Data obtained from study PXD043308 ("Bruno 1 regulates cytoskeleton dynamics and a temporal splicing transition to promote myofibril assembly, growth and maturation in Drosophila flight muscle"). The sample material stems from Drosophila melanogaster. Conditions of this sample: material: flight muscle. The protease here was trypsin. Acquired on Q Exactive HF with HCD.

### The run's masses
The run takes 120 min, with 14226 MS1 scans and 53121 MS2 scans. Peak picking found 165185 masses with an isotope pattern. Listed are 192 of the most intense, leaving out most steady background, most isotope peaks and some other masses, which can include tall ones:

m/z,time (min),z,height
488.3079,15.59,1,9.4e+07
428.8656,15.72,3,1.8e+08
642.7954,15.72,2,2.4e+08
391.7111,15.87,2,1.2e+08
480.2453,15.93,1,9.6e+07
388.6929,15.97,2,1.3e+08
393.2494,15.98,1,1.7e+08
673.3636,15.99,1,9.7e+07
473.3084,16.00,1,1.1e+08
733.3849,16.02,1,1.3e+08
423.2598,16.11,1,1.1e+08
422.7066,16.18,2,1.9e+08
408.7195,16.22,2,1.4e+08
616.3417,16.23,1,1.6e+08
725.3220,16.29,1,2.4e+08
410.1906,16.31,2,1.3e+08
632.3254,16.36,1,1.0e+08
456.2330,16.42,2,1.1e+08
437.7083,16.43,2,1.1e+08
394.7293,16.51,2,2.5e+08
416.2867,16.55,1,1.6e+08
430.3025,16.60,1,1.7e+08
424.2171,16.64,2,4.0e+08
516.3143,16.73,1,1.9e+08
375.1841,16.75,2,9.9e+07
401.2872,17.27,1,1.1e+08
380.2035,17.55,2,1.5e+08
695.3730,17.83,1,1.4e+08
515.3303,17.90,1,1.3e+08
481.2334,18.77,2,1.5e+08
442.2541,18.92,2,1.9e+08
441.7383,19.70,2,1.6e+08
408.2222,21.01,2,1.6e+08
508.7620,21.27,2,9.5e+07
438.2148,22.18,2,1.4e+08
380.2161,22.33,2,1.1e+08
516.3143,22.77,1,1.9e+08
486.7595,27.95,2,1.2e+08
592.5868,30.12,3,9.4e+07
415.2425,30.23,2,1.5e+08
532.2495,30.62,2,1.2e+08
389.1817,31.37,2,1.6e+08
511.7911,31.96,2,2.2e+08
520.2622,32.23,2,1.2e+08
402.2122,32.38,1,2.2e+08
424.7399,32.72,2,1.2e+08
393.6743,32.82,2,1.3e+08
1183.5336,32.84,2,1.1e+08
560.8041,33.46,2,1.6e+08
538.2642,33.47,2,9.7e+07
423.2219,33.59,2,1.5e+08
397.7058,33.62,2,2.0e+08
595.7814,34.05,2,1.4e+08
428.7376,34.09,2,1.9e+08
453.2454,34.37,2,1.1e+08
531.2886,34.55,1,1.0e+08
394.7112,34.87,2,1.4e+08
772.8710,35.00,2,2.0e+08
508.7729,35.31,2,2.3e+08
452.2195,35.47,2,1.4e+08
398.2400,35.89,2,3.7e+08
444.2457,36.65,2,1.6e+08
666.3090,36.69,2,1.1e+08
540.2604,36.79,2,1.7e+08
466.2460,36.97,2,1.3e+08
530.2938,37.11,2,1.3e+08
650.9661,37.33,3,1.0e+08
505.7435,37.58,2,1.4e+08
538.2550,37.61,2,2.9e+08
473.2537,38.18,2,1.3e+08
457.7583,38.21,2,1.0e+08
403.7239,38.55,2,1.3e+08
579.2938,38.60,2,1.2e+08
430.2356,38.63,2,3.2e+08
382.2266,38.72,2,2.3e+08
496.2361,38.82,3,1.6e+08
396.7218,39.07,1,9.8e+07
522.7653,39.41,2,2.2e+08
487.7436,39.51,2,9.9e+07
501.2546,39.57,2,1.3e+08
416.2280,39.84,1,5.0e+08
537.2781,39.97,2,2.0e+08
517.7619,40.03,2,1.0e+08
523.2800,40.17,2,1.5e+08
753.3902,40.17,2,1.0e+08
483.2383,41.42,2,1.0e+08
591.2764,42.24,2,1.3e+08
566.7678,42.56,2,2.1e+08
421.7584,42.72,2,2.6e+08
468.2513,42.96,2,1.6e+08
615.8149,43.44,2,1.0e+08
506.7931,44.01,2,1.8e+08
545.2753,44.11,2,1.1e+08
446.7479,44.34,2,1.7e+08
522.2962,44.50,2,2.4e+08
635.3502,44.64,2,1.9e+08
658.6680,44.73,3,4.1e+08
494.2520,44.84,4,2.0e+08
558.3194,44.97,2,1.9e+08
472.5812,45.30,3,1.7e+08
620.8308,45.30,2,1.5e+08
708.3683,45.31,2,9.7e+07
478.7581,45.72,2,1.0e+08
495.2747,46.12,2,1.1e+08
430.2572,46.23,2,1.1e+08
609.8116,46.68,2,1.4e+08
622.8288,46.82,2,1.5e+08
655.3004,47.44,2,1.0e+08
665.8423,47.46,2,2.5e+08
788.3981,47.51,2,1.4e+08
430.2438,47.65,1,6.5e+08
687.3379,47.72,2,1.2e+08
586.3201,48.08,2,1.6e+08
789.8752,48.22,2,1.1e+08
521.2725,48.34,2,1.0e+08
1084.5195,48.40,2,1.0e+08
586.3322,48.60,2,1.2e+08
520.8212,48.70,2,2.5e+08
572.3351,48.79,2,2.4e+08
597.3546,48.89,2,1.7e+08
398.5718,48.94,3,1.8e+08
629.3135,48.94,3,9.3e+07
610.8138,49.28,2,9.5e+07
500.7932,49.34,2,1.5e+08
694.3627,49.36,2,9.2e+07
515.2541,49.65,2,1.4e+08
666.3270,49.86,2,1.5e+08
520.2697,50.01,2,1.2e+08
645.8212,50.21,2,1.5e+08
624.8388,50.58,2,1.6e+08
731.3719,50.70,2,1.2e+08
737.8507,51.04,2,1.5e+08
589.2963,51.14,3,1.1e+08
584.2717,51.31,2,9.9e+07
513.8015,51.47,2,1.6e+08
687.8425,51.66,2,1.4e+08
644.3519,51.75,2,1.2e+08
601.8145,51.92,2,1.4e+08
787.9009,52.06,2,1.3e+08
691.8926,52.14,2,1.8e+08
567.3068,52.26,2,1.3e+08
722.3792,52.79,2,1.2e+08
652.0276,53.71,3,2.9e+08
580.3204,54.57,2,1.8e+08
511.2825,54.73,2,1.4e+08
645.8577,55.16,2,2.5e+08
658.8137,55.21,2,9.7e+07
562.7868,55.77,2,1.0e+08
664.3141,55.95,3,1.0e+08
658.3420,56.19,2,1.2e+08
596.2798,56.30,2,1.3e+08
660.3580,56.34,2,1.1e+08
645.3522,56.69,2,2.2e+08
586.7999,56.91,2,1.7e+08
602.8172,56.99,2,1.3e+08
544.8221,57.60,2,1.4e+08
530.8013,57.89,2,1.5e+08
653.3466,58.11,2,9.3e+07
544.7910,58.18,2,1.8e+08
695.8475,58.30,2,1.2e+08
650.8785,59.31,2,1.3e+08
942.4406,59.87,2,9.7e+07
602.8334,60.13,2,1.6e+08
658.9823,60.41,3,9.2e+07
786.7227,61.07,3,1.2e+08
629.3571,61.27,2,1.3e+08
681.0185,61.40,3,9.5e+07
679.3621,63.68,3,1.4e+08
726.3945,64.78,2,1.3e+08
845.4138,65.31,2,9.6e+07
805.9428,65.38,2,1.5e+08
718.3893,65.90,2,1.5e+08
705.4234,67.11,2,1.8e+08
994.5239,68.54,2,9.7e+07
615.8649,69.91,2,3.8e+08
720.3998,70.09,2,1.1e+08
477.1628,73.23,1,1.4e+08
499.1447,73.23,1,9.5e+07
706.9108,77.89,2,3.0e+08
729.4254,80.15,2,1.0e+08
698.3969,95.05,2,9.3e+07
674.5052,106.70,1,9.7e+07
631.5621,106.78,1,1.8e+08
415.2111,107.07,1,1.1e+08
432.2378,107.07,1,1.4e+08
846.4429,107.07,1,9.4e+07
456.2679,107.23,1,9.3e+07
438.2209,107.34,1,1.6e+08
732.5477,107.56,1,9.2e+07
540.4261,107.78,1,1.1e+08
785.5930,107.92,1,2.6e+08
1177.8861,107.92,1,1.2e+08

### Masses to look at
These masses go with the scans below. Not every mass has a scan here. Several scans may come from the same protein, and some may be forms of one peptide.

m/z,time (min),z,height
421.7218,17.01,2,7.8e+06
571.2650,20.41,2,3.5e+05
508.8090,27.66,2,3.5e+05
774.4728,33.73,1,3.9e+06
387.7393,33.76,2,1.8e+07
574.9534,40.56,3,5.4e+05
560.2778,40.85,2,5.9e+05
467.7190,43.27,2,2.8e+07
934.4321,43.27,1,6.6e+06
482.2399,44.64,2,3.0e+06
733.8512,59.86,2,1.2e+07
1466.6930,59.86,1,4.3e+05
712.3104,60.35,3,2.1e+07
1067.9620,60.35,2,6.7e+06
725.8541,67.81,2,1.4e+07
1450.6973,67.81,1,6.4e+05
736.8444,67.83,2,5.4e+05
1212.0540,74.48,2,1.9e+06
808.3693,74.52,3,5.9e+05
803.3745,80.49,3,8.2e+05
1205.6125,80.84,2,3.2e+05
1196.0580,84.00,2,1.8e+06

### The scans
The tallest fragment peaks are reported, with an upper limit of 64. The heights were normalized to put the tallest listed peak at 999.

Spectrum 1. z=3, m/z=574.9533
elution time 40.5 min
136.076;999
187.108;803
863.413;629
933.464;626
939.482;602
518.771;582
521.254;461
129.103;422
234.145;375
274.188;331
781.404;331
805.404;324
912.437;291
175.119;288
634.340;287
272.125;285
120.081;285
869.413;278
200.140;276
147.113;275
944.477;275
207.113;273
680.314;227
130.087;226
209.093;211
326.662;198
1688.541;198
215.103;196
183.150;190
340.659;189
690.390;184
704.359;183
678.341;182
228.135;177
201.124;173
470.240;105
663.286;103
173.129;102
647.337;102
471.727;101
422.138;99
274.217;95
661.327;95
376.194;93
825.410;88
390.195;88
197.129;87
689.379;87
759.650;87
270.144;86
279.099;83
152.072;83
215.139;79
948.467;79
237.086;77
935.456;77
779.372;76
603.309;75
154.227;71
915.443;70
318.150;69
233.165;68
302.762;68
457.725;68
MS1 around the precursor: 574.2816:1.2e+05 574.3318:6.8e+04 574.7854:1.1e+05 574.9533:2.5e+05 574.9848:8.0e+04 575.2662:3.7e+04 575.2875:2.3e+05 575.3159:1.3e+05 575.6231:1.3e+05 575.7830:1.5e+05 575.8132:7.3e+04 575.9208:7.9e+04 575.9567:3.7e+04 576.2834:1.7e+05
Labelled peaks:
136.076: Y immonium
521.254: y5
129.103: y1-H2O
234.145: y2
781.404: y7
634.340: y6
272.125: b4(2+)
120.081: F immonium
147.113: y1
944.477: y8
680.314: b5
130.087: y1-NH3
340.659: b5(2+)
663.286: b5-NH3
471.727: b7(2+)
390.195: b6(2+)
779.372: b6
Peptide: DNQK[+57.0215]HVYFITGESK
Probability correct: 45%
Alternative assignments: DNQKH[+57.0215]VYFITGESK (20%); something unlisted (35%)
Protein: Heat shock protein 83 (Hsp83, P02828), if the peptide is right

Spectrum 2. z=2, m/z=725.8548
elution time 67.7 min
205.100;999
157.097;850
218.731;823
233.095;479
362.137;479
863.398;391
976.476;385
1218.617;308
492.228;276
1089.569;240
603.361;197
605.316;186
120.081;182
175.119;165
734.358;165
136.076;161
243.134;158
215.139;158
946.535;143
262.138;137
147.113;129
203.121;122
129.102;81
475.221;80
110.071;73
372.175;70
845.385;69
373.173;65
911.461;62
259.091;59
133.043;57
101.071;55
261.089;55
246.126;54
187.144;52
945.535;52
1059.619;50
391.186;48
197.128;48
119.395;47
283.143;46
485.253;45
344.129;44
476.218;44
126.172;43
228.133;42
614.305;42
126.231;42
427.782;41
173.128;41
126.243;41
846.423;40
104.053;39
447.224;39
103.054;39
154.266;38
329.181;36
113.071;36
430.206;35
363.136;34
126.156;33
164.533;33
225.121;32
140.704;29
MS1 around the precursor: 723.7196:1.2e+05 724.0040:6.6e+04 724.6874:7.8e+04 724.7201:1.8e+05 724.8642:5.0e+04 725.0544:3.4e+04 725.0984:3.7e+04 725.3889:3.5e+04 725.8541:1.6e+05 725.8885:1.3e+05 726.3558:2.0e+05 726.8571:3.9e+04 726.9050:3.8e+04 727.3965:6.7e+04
Labelled peaks:
205.100: a2
233.095: b2
362.137: b3
863.398: y7
976.476: y8
1218.617: y10
492.228: y4
1089.569: y9
605.316: y5
734.358: y6
243.134: EL internal
215.139: LT internal
262.138: y2
147.113: y1
129.102: y1-H2O
475.221: b4
372.175: IEE internal
845.385: y7-H2O
373.173: y3-H2O
259.091: EE internal
261.089: ME internal
187.144: LT-CO internal
391.186: y3
197.128: LT-H2O internal
344.129: b3-H2O
104.053: M immonium
447.224: a4
Peptide: TMELIEELTEDK
Probability correct: 99%
Protein: Heat shock protein 83 (Hsp83, P02828)

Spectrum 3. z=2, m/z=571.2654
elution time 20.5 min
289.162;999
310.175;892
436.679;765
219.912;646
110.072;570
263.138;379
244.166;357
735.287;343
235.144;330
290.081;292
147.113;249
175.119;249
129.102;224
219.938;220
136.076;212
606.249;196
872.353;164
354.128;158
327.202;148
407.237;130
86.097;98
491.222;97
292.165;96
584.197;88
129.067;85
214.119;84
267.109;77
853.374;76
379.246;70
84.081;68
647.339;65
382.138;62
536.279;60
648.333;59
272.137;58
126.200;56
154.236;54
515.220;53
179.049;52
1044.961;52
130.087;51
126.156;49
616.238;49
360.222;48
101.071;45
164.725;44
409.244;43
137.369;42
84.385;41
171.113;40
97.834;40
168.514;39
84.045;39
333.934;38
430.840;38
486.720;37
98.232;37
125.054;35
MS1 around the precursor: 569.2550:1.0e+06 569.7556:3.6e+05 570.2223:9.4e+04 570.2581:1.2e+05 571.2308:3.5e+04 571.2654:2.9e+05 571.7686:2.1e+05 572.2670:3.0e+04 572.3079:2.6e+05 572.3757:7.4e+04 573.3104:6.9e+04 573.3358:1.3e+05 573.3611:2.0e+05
Labelled peaks:
289.162: y2
436.679: y7(2+)
110.072: H immonium
735.287: y6
175.119: y1
606.249: y5
872.353: y7
407.237: b4
86.097: L/I immonium
491.222: y4
853.374: b8
379.246: a4
382.138: HED internal
536.279: b5
272.137: y2-NH3
171.113: b2
84.045: E-H2O immonium
Peptide: LGVHEDSN[+0.9840]NR
Probability correct: 99%
Protein: Heat shock protein 83 (Hsp83, P02828)

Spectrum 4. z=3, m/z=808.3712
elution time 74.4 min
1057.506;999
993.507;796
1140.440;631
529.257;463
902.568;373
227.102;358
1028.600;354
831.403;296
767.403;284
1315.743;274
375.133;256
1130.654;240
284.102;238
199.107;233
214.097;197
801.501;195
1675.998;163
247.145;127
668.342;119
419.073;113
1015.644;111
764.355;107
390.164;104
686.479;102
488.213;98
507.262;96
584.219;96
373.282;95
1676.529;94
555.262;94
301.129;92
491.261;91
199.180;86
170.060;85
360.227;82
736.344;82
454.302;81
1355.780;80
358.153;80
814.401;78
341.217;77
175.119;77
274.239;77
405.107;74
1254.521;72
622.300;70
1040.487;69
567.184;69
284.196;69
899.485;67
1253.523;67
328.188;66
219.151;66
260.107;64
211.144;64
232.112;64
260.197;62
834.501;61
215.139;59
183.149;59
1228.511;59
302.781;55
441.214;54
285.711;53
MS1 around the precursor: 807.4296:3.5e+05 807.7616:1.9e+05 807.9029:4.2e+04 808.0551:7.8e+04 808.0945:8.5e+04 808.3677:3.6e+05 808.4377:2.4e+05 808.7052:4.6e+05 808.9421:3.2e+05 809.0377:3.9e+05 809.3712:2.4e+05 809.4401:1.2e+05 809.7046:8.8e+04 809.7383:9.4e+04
Labelled peaks:
1057.506: y8
993.507: y8-CH4SO
1140.440: b9
529.257: y8(2+)
831.403: y6
247.145: b2
668.342: y5
390.164: PEY internal
507.262: b4
555.262: y4
491.261: y4-CH4SO
360.227: b3
736.344: b6
405.107: C[+57.0215]ED internal
1254.521: b10+i
622.300: b5
1040.487: y8-NH3
1253.523: b10
219.151: a2
441.214: y3
Peptide: VFIM[+15.9949]DNC[+57.0215]EDLIPEYLNFM[+15.9949]K
Probability correct: 99%
Protein: Heat shock protein 83 (Hsp83, P02828)
Likely also present: WNGQDLTDLTVLIK, 2+, precursor 808.44. Ions: y2 260.197, b2 301.129, b3 358.153, y3 373.282, y6 686.479, y9 1015.644, y12 1315.743

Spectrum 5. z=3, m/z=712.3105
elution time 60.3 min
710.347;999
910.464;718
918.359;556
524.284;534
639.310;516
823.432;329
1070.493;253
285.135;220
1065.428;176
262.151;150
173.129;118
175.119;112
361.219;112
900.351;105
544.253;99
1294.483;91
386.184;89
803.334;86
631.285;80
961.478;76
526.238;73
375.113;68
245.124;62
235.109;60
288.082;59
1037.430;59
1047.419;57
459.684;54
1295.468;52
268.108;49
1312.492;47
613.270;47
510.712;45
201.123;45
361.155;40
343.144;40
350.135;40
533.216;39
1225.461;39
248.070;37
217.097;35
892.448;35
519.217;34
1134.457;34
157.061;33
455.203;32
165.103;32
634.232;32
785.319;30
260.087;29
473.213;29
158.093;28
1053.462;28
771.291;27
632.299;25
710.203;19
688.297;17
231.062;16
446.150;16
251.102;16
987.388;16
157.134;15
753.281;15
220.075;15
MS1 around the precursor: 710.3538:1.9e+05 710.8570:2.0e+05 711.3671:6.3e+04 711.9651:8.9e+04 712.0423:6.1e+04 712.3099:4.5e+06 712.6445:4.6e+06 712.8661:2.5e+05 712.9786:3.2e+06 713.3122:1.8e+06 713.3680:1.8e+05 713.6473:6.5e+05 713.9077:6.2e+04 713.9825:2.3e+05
Labelled peaks:
710.347: y6
910.464: y8
918.359: b9
524.284: y4
639.310: y5
823.432: y7
1070.493: y9
285.135: b2
1065.428: b10
262.151: y2
173.129: SL-CO internal
175.119: y1
361.219: y3
900.351: b9-H2O
544.253: b5
1294.483: b12-H2O
386.184: b3
803.334: b8
631.285: b6
526.238: b5-H2O
375.113: SGDD internal
245.124: y2-NH3
288.082: GDD internal
1037.430: a10
1047.419: b10-H2O
459.684: b9(2+)
1312.492: b12
613.270: b6-H2O
201.123: SL internal
361.155: C[+57.0215]SL internal
343.144: C[+57.0215]SL-H2O internal
350.135: ADY internal
533.216: b10(2+)
1225.461: b11
248.070: C[+57.0215]S internal
892.448: y8-H2O
455.203: b4-H2O
785.319: b8-H2O
260.087: SGD internal
473.213: b4
158.093: y1-NH3
1053.462: y9-NH3
231.062: DD internal
220.075: C[+57.0215]S-CO internal
Peptide: FHTSASGDDFC[+57.0215]SLADYVSR
Probability correct: 99%
Protein: Heat shock protein 83 (Hsp83, P02828)

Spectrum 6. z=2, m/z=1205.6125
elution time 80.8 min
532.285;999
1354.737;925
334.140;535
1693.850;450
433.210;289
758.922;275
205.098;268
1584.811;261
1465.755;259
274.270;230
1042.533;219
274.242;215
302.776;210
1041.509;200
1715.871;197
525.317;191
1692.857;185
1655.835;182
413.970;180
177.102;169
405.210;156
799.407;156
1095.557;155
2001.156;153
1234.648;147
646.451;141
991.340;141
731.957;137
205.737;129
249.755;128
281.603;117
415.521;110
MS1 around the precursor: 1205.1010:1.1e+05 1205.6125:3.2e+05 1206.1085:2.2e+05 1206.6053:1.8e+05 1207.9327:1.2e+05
Labelled peaks:
532.285: b5
1354.737: y11
334.140: b3
433.210: b4
205.098: b2
1465.755: y12-H2O
1715.871: y14
525.317: y4
177.102: a2
Peptide: GFEVVYMTEPIDEYVIQHLK
Probability correct: 90%
Protein: Heat shock protein 83 (Hsp83, P02828)

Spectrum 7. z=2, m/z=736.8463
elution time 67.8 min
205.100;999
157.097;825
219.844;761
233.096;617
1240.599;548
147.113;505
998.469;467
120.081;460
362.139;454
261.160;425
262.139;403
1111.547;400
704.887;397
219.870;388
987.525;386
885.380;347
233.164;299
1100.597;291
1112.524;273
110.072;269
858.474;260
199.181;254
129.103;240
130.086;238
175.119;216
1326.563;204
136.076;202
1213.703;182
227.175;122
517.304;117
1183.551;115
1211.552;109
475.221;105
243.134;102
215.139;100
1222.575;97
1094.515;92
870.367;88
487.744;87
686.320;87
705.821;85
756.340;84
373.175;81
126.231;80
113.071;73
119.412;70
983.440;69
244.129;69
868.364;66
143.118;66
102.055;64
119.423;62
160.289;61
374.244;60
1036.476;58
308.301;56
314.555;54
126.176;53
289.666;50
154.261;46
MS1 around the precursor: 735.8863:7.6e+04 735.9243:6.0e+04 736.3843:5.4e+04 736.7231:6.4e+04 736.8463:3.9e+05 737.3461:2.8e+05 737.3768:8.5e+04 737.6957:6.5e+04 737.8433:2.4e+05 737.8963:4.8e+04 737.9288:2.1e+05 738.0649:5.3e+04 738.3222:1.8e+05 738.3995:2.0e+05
Against scan 2, this peptide measures about 21.98 Da heavier. Recurring here: scan 2's b2, b3, b4, y1 and y2. Moved by the same mass: that scan's y6 to 756.340, y7 to 885.380, y8 to 998.469, y9 to 1111.547, y10 to 1240.599.
Labelled peaks:
205.100: a2
233.096: b2
1240.599: y10
147.113: y1
998.469: y8
362.139: b3
262.139: y2
1111.547: y9
885.380: y7
199.181: LI-CO internal
129.103: y1-H2O
130.086: y1-NH3
1326.563: b11
227.175: LI internal
1183.551: a10
1211.552: b10
475.221: b4
243.134: EL internal
215.139: LT internal
1222.575: y10-H2O
1094.515: y9-NH3
686.320: y11(2+)
756.340: y6
373.175: y3-H2O
244.129: y2-H2O
868.364: b7
102.055: E immonium
Peptide: TMELIEELTEDK with a sodium ion in place of a proton (+21.982 Da) (unlocalised)
Probability correct: 90%
Protein: Heat shock protein 83 (Hsp83, P02828)

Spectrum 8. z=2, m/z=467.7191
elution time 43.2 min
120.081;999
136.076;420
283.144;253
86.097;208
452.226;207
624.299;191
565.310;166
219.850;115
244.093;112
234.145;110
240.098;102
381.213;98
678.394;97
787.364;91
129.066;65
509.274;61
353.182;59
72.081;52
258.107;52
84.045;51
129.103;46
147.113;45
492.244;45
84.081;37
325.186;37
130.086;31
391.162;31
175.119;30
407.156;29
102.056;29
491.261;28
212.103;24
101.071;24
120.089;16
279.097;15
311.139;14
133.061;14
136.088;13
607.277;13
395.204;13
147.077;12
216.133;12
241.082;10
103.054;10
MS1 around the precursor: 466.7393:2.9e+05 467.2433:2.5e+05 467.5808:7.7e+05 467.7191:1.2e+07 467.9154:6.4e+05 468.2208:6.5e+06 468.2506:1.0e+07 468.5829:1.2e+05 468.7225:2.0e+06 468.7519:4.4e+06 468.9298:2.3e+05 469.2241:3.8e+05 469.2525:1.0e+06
Labelled peaks:
120.081: F immonium
136.076: Y immonium
283.144: a2
624.299: y5
244.093: DQ internal
234.145: y2
381.213: y3
787.364: y6
509.274: y4
84.045: Q-NH3 immonium
129.103: y1-H2O
147.113: y1
492.244: y4-NH3
84.081: K-NH3 immonium
130.086: y1-NH3
391.162: DQF internal
407.156: YDQ internal
491.261: y4-H2O
101.071: Q immonium
279.097: YD internal
311.139: b2
607.277: y5-NH3
216.133: y2-H2O
Peptide: FYDQFSK
Probability correct: 99%
Protein: Heat shock protein 83 (Hsp83, P02828)
Likely also present: EQILGGYR, 2+, precursor 468.25. Ions: y1 175.119, b2 258.107, y3 395.204, y4 452.226, y5 565.310, y6 678.394

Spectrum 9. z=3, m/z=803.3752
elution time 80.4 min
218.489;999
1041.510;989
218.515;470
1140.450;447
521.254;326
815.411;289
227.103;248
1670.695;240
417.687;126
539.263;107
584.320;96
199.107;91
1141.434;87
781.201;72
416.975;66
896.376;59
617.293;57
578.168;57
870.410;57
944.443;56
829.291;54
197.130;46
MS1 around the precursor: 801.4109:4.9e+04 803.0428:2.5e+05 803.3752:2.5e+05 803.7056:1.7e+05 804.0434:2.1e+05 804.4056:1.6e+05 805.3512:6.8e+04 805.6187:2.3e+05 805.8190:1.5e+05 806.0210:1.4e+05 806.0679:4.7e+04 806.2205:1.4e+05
Labelled peaks:
1041.510: y8
1140.450: b9
521.254: y8(2+)
815.411: y6
227.103: PE internal
539.263: y4
199.107: PE-CO internal
896.376: b7
617.293: PEYLN internal
944.443: y7
Peptide: VFIM[+15.9949]DNC[+57.0215]EDLIPEYLNFMK with an M+1 precursor
Probability correct: 90%
Protein: Heat shock protein 83 (Hsp83, P02828)

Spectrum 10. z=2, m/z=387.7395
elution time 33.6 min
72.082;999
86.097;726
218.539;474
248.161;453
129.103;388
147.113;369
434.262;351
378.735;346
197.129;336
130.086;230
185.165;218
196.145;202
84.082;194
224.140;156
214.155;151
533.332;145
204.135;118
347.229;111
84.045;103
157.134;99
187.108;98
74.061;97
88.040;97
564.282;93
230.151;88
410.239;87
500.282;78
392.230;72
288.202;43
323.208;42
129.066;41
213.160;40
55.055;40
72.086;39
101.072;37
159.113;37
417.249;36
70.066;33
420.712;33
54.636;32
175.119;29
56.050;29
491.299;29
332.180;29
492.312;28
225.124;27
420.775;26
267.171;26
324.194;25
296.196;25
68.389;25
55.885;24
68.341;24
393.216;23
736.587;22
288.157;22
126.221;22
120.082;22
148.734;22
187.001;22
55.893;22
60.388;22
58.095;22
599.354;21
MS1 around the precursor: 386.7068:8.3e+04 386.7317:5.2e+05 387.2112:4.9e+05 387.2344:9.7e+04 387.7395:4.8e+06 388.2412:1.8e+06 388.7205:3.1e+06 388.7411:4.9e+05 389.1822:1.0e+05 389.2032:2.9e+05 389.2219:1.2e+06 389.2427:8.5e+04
Labelled peaks:
72.082: V immonium
86.097: L/I immonium
248.161: y2
129.103: y1-H2O
147.113: y1
434.262: y4
378.735: prec-H2O(2+)
130.086: y1-NH3
185.165: LV-CO internal
84.082: K-NH3 immonium
224.140: b2-H2O
214.155: a2
533.332: y5
347.229: y3
84.045: Q-NH3 immonium
187.108: VS internal
74.061: T immonium
230.151: y2-H2O
410.239: b4-H2O
323.208: b3-H2O
213.160: LV internal
101.072: a1
159.113: VS-CO internal
225.124: b2-NH3
267.171: y5(2+)
324.194: b3-NH3
288.157: SVT internal
Peptide: QLVSVTK
Probability correct: 99%
Protein: Heat shock protein 83 (Hsp83, P02828)

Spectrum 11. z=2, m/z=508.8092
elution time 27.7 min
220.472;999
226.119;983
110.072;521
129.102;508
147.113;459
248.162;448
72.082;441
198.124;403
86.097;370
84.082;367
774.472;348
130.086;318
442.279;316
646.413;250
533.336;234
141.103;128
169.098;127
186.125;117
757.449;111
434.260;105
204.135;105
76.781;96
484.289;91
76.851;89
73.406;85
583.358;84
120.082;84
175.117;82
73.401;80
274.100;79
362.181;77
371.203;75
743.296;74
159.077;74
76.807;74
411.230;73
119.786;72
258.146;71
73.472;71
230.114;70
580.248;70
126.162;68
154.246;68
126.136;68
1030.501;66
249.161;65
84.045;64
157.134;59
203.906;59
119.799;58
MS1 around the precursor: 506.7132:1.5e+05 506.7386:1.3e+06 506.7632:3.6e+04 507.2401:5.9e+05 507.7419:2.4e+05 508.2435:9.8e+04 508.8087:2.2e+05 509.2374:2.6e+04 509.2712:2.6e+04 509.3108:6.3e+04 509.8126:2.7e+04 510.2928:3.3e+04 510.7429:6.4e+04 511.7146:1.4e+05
Compared with scan 10, this peptide measures about 242.14 Da heavier. Shared peaks include that scan's y1, y2, y4 and y5.
Labelled peaks:
226.119: b2-NH3
129.102: y1-H2O
147.113: y1
248.162: y2
72.082: V immonium
86.097: L/I immonium
84.082: K-NH3 immonium
774.472: y7
130.086: y1-NH3
646.413: y6
533.336: y5
757.449: y7-NH3
434.260: y4
484.289: b4
583.358: b5
371.203: b3
84.045: Q-NH3 immonium
Peptide: GK[+57.0215]QLVSVTK
Probability correct: 60%
Alternative assignments: [+57.0215]-GKQLVSVTK (10%); something unlisted (30%)
Protein: Heat shock protein 83 (Hsp83, P02828), if the peptide is right

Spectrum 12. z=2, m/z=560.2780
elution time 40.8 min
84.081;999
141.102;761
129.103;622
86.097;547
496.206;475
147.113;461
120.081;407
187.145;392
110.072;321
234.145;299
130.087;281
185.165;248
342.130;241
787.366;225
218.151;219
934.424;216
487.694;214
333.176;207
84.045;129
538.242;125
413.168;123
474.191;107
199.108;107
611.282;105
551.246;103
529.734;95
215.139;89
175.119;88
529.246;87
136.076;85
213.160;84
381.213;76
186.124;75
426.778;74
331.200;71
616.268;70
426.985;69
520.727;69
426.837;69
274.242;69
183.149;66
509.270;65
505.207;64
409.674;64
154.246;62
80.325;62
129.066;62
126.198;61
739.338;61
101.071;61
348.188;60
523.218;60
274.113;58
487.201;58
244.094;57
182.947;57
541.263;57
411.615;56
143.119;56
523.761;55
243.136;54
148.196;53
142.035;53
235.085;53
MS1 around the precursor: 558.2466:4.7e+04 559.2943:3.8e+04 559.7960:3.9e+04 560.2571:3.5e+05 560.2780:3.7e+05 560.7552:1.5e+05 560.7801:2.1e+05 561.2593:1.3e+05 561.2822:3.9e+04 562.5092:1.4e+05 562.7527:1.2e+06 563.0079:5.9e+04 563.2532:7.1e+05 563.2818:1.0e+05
Relative to scan 8, this peptide measures about 185.12 Da heavier. The peaks in common include scan 8's y1, y2, y3, y4 and y6.
Labelled peaks:
84.081: K-NH3 immonium
129.103: y1-H2O
147.113: y1
120.081: F immonium
234.145: y2
130.087: y1-NH3
787.366: y6
934.424: y7
84.045: Q-NH3 immonium
611.282: b4
136.076: Y immonium
381.213: y3
509.270: y4
739.338: b5
101.071: Q immonium
Peptide: K[+57.0215]FYDQFSK
Probability correct: 85%
Alternative assignments: [+57.0215]-KFYDQFSK (5%)
Protein: Heat shock protein 83 (Hsp83, P02828)

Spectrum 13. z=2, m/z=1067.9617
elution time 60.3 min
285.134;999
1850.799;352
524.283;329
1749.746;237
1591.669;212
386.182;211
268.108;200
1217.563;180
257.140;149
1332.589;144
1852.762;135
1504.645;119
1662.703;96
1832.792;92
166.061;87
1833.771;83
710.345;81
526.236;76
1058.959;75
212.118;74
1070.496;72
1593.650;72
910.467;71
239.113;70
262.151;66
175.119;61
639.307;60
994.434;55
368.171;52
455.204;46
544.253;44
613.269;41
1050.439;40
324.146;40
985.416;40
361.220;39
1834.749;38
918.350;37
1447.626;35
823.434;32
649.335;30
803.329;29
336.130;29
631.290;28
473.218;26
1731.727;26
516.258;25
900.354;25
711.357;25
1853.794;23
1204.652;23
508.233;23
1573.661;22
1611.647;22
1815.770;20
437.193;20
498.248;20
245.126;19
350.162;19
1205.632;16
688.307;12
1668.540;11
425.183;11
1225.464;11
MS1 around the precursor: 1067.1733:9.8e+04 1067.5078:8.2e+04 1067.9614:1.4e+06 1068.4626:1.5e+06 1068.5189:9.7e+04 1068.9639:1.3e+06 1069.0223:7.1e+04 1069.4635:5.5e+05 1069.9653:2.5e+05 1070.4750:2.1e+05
The same neutral mass as scan 5, in a different charge state and at about the same time. Recurring here: scan 5's y2, y3, y4, y5, y6, y7, y8 and y9.
Labelled peaks:
285.134: b2
1850.799: y17
524.283: y4
1749.746: y16
1591.669: y14
386.182: b3
1217.563: y10
257.140: a2
1332.589: y11
1504.645: y13
1662.703: y15
1832.792: y17-H2O
1833.771: y17-NH3
710.345: y6
526.236: b5-H2O
1058.959: prec-H2O(2+)
1070.496: y9
1593.650: b15-H2O
910.467: y8
239.113: HT internal
262.151: y2
175.119: y1
639.307: y5
994.434: y18(2+)
368.171: b3-H2O
455.204: b4-H2O
544.253: b5
613.269: b6-H2O
985.416: y18-H2O(2+)
361.220: y3
918.350: b9
1447.626: y12
823.434: y7
803.329: b8
631.290: b6
473.218: b4
1731.727: y16-H2O
516.258: a5
900.354: b9-H2O
1573.661: y14-H2O
1611.647: b15
245.126: y2-NH3
688.307: b7
1225.464: b11
Peptide: FHTSASGDDFC[+57.0215]SLADYVSR
Probability correct: 99%
Protein: Heat shock protein 83 (Hsp83, P02828)

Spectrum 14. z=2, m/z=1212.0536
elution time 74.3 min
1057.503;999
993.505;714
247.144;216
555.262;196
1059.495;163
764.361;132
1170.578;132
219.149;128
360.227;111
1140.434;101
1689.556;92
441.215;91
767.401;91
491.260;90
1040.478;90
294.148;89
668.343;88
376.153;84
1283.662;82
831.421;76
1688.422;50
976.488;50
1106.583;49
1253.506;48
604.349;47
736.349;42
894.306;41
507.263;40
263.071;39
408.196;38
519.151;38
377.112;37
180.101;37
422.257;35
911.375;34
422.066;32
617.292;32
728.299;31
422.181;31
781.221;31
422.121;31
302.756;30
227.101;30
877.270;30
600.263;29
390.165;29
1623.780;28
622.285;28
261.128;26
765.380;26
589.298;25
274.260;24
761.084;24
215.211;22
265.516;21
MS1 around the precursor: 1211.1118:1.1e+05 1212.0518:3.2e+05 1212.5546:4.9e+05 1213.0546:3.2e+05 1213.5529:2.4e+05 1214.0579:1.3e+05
The same neutral mass as scan 4, at another charge and at about the same time. Recurring here: that scan's b5, b9, b10, y3, y4, y5, y6 and y8.
Labelled peaks:
1057.503: y8
993.505: y8-CH4SO
247.144: b2
555.262: y4
764.361: y12(2+)
1170.578: y9
219.149: a2
360.227: b3
1140.434: b9
441.215: y3
491.260: y4-CH4SO
1040.478: y8-NH3
294.148: y2
668.343: y5
376.153: IM[+15.9949]D internal
1283.662: y10
831.421: y6
1106.583: y9-CH4SO
1253.506: b10
507.263: b4
263.071: M[+15.9949]D internal
408.196: FIM[+15.9949] internal
519.151: DNC[+57.0215]E internal
377.112: M[+15.9949]DN internal
617.292: PEYLN internal
227.101: PE internal
390.165: PEY internal
622.285: b5
261.128: IM[+15.9949] internal
Peptide: VFIM[+15.9949]DNC[+57.0215]EDLIPEYLNFM[+15.9949]K
Probability correct: 99%
Protein: Heat shock protein 83 (Hsp83, P02828)

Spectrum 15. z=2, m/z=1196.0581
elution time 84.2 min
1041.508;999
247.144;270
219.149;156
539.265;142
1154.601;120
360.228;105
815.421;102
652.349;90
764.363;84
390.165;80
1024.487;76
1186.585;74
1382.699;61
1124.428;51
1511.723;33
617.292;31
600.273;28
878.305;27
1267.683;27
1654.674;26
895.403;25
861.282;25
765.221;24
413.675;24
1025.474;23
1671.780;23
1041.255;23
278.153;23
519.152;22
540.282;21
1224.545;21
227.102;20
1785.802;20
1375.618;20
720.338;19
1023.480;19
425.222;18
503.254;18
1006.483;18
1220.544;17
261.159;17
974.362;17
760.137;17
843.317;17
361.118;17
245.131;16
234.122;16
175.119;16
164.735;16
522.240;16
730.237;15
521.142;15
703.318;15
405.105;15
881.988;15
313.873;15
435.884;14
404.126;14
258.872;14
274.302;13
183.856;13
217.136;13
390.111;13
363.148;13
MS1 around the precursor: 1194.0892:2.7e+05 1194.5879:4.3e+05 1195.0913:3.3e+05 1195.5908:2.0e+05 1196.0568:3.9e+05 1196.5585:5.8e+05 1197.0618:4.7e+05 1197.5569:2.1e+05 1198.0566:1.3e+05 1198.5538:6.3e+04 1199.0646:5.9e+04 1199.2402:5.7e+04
Labelled peaks:
1041.508: y8
247.144: b2
219.149: a2
539.265: y4
1154.601: y9
360.228: b3
815.421: y6
652.349: y5
764.363: PEYLNF internal
390.165: PEY internal
1024.487: y8-NH3
1382.699: y11
1124.428: b9
617.292: PEYLN internal
1267.683: y10
1671.780: y13
278.153: y2
519.152: DNC[+57.0215]E internal
227.102: PE internal
1785.802: y14
720.338: b6
425.222: y3
503.254: IPEY internal
261.159: FI internal
361.118: MDN internal
245.131: IM internal
522.240: y4-NH3
703.318: b6-NH3
405.105: C[+57.0215]ED internal
404.126: NC[+57.0215]E internal
217.136: IM-CO internal
Peptide: VFIMDNC[+57.0215]EDLIPEYLNFMK
Probability correct: 99%
Protein: Heat shock protein 83 (Hsp83, P02828)

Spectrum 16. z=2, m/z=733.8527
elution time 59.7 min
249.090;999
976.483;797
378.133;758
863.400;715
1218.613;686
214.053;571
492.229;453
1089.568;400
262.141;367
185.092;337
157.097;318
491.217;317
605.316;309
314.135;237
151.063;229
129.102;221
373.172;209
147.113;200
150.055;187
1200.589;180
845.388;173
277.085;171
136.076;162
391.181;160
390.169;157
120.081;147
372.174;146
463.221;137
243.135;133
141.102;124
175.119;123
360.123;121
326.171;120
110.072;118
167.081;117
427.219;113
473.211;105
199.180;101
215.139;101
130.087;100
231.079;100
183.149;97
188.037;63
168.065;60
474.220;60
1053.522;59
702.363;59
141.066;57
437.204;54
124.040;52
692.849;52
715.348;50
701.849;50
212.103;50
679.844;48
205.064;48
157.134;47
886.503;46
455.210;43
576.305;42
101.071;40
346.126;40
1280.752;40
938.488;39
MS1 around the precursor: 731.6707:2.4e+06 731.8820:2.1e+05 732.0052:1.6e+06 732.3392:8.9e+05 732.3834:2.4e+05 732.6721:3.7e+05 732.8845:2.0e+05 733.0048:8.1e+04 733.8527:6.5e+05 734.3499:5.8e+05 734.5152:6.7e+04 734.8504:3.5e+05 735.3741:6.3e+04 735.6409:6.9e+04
Compared with scan 2, this peptide measures about 16.00 Da heavier. Shared peaks include that scan's y2, y3, y4, y5, y7, y8, y9 and y10. Shifted by that mass: that scan's b2 to 249.090, b3 to 378.133, b4 to 491.217.
Labelled peaks:
249.090: b2
976.483: y8
378.133: b3
863.400: y7
1218.613: y10
492.229: y4
1089.568: y9
262.141: y2
185.092: b2-CH4SO
491.217: b4
605.316: y5
314.135: b3-CH4SO
129.102: y1-H2O
373.172: y3-H2O
147.113: y1
845.388: y7-H2O
277.085: M[+15.9949]E internal
391.181: y3
390.169: M[+15.9949]EL internal
372.174: IEE internal
463.221: a4
243.135: EL internal
360.123: b3-H2O
427.219: b4-CH4SO
473.211: b4-H2O
215.139: LT internal
130.087: y1-NH3
231.079: b2-H2O
474.220: y4-H2O
701.849: prec-CH4SO(2+)
346.126: TED internal
Peptide: TM[+15.9949]ELIEELTEDK
Probability correct: 99%
Protein: Heat shock protein 83 (Hsp83, P02828)

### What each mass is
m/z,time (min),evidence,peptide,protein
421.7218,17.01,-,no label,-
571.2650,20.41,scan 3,LGVHEDSN[+0.9840]NR,Hsp83
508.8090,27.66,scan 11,GK[+57.0215]QLVSVTK (uncertain),"Hsp83, if the peptide is right"
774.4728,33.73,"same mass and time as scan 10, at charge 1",QLVSVTK,Hsp83
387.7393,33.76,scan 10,QLVSVTK,Hsp83
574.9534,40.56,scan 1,DNQK[+57.0215]HVYFITGESK (only a guess),"Hsp83, if the peptide is right"
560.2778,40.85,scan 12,K[+57.0215]FYDQFSK (site uncertain),Hsp83
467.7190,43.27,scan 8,FYDQFSK,Hsp83
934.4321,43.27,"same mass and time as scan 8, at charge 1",FYDQFSK,Hsp83
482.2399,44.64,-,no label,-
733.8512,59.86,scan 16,TM[+15.9949]ELIEELTEDK,Hsp83
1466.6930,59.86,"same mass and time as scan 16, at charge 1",TM[+15.9949]ELIEELTEDK,Hsp83
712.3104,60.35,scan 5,FHTSASGDDFC[+57.0215]SLADYVSR,Hsp83
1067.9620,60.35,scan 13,FHTSASGDDFC[+57.0215]SLADYVSR,Hsp83
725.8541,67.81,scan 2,TMELIEELTEDK,Hsp83
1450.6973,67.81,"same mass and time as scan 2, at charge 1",TMELIEELTEDK,Hsp83
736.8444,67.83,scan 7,TMELIEELTEDK + a sodium ion in place of a proton (+21.982 Da) (site open),Hsp83
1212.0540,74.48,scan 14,VFIM[+15.9949]DNC[+57.0215]EDLIPEYLNFM[+15.9949]K,Hsp83
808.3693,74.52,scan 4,VFIM[+15.9949]DNC[+57.0215]EDLIPEYLNFM[+15.9949]K,Hsp83
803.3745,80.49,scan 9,VFIM[+15.9949]DNC[+57.0215]EDLIPEYLNFMK with an M+1 precursor,Hsp83
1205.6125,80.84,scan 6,GFEVVYMTEPIDEYVIQHLK,Hsp83
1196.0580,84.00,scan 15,VFIMDNC[+57.0215]EDLIPEYLNFMK,Hsp83

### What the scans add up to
- Scans 2, 3, 4, 5, 6, 7, 8, 9, 10, 12, 13, 14, 15 and 16: 8 peptides of Heat shock protein 83 (Hsp83, P02828). These scans cover residues 353-371, 405-416, 421-428, 432-441, 450-468, 500-519 and 525-531 of its 717 residues. Scans 1 and 11 may belong here too.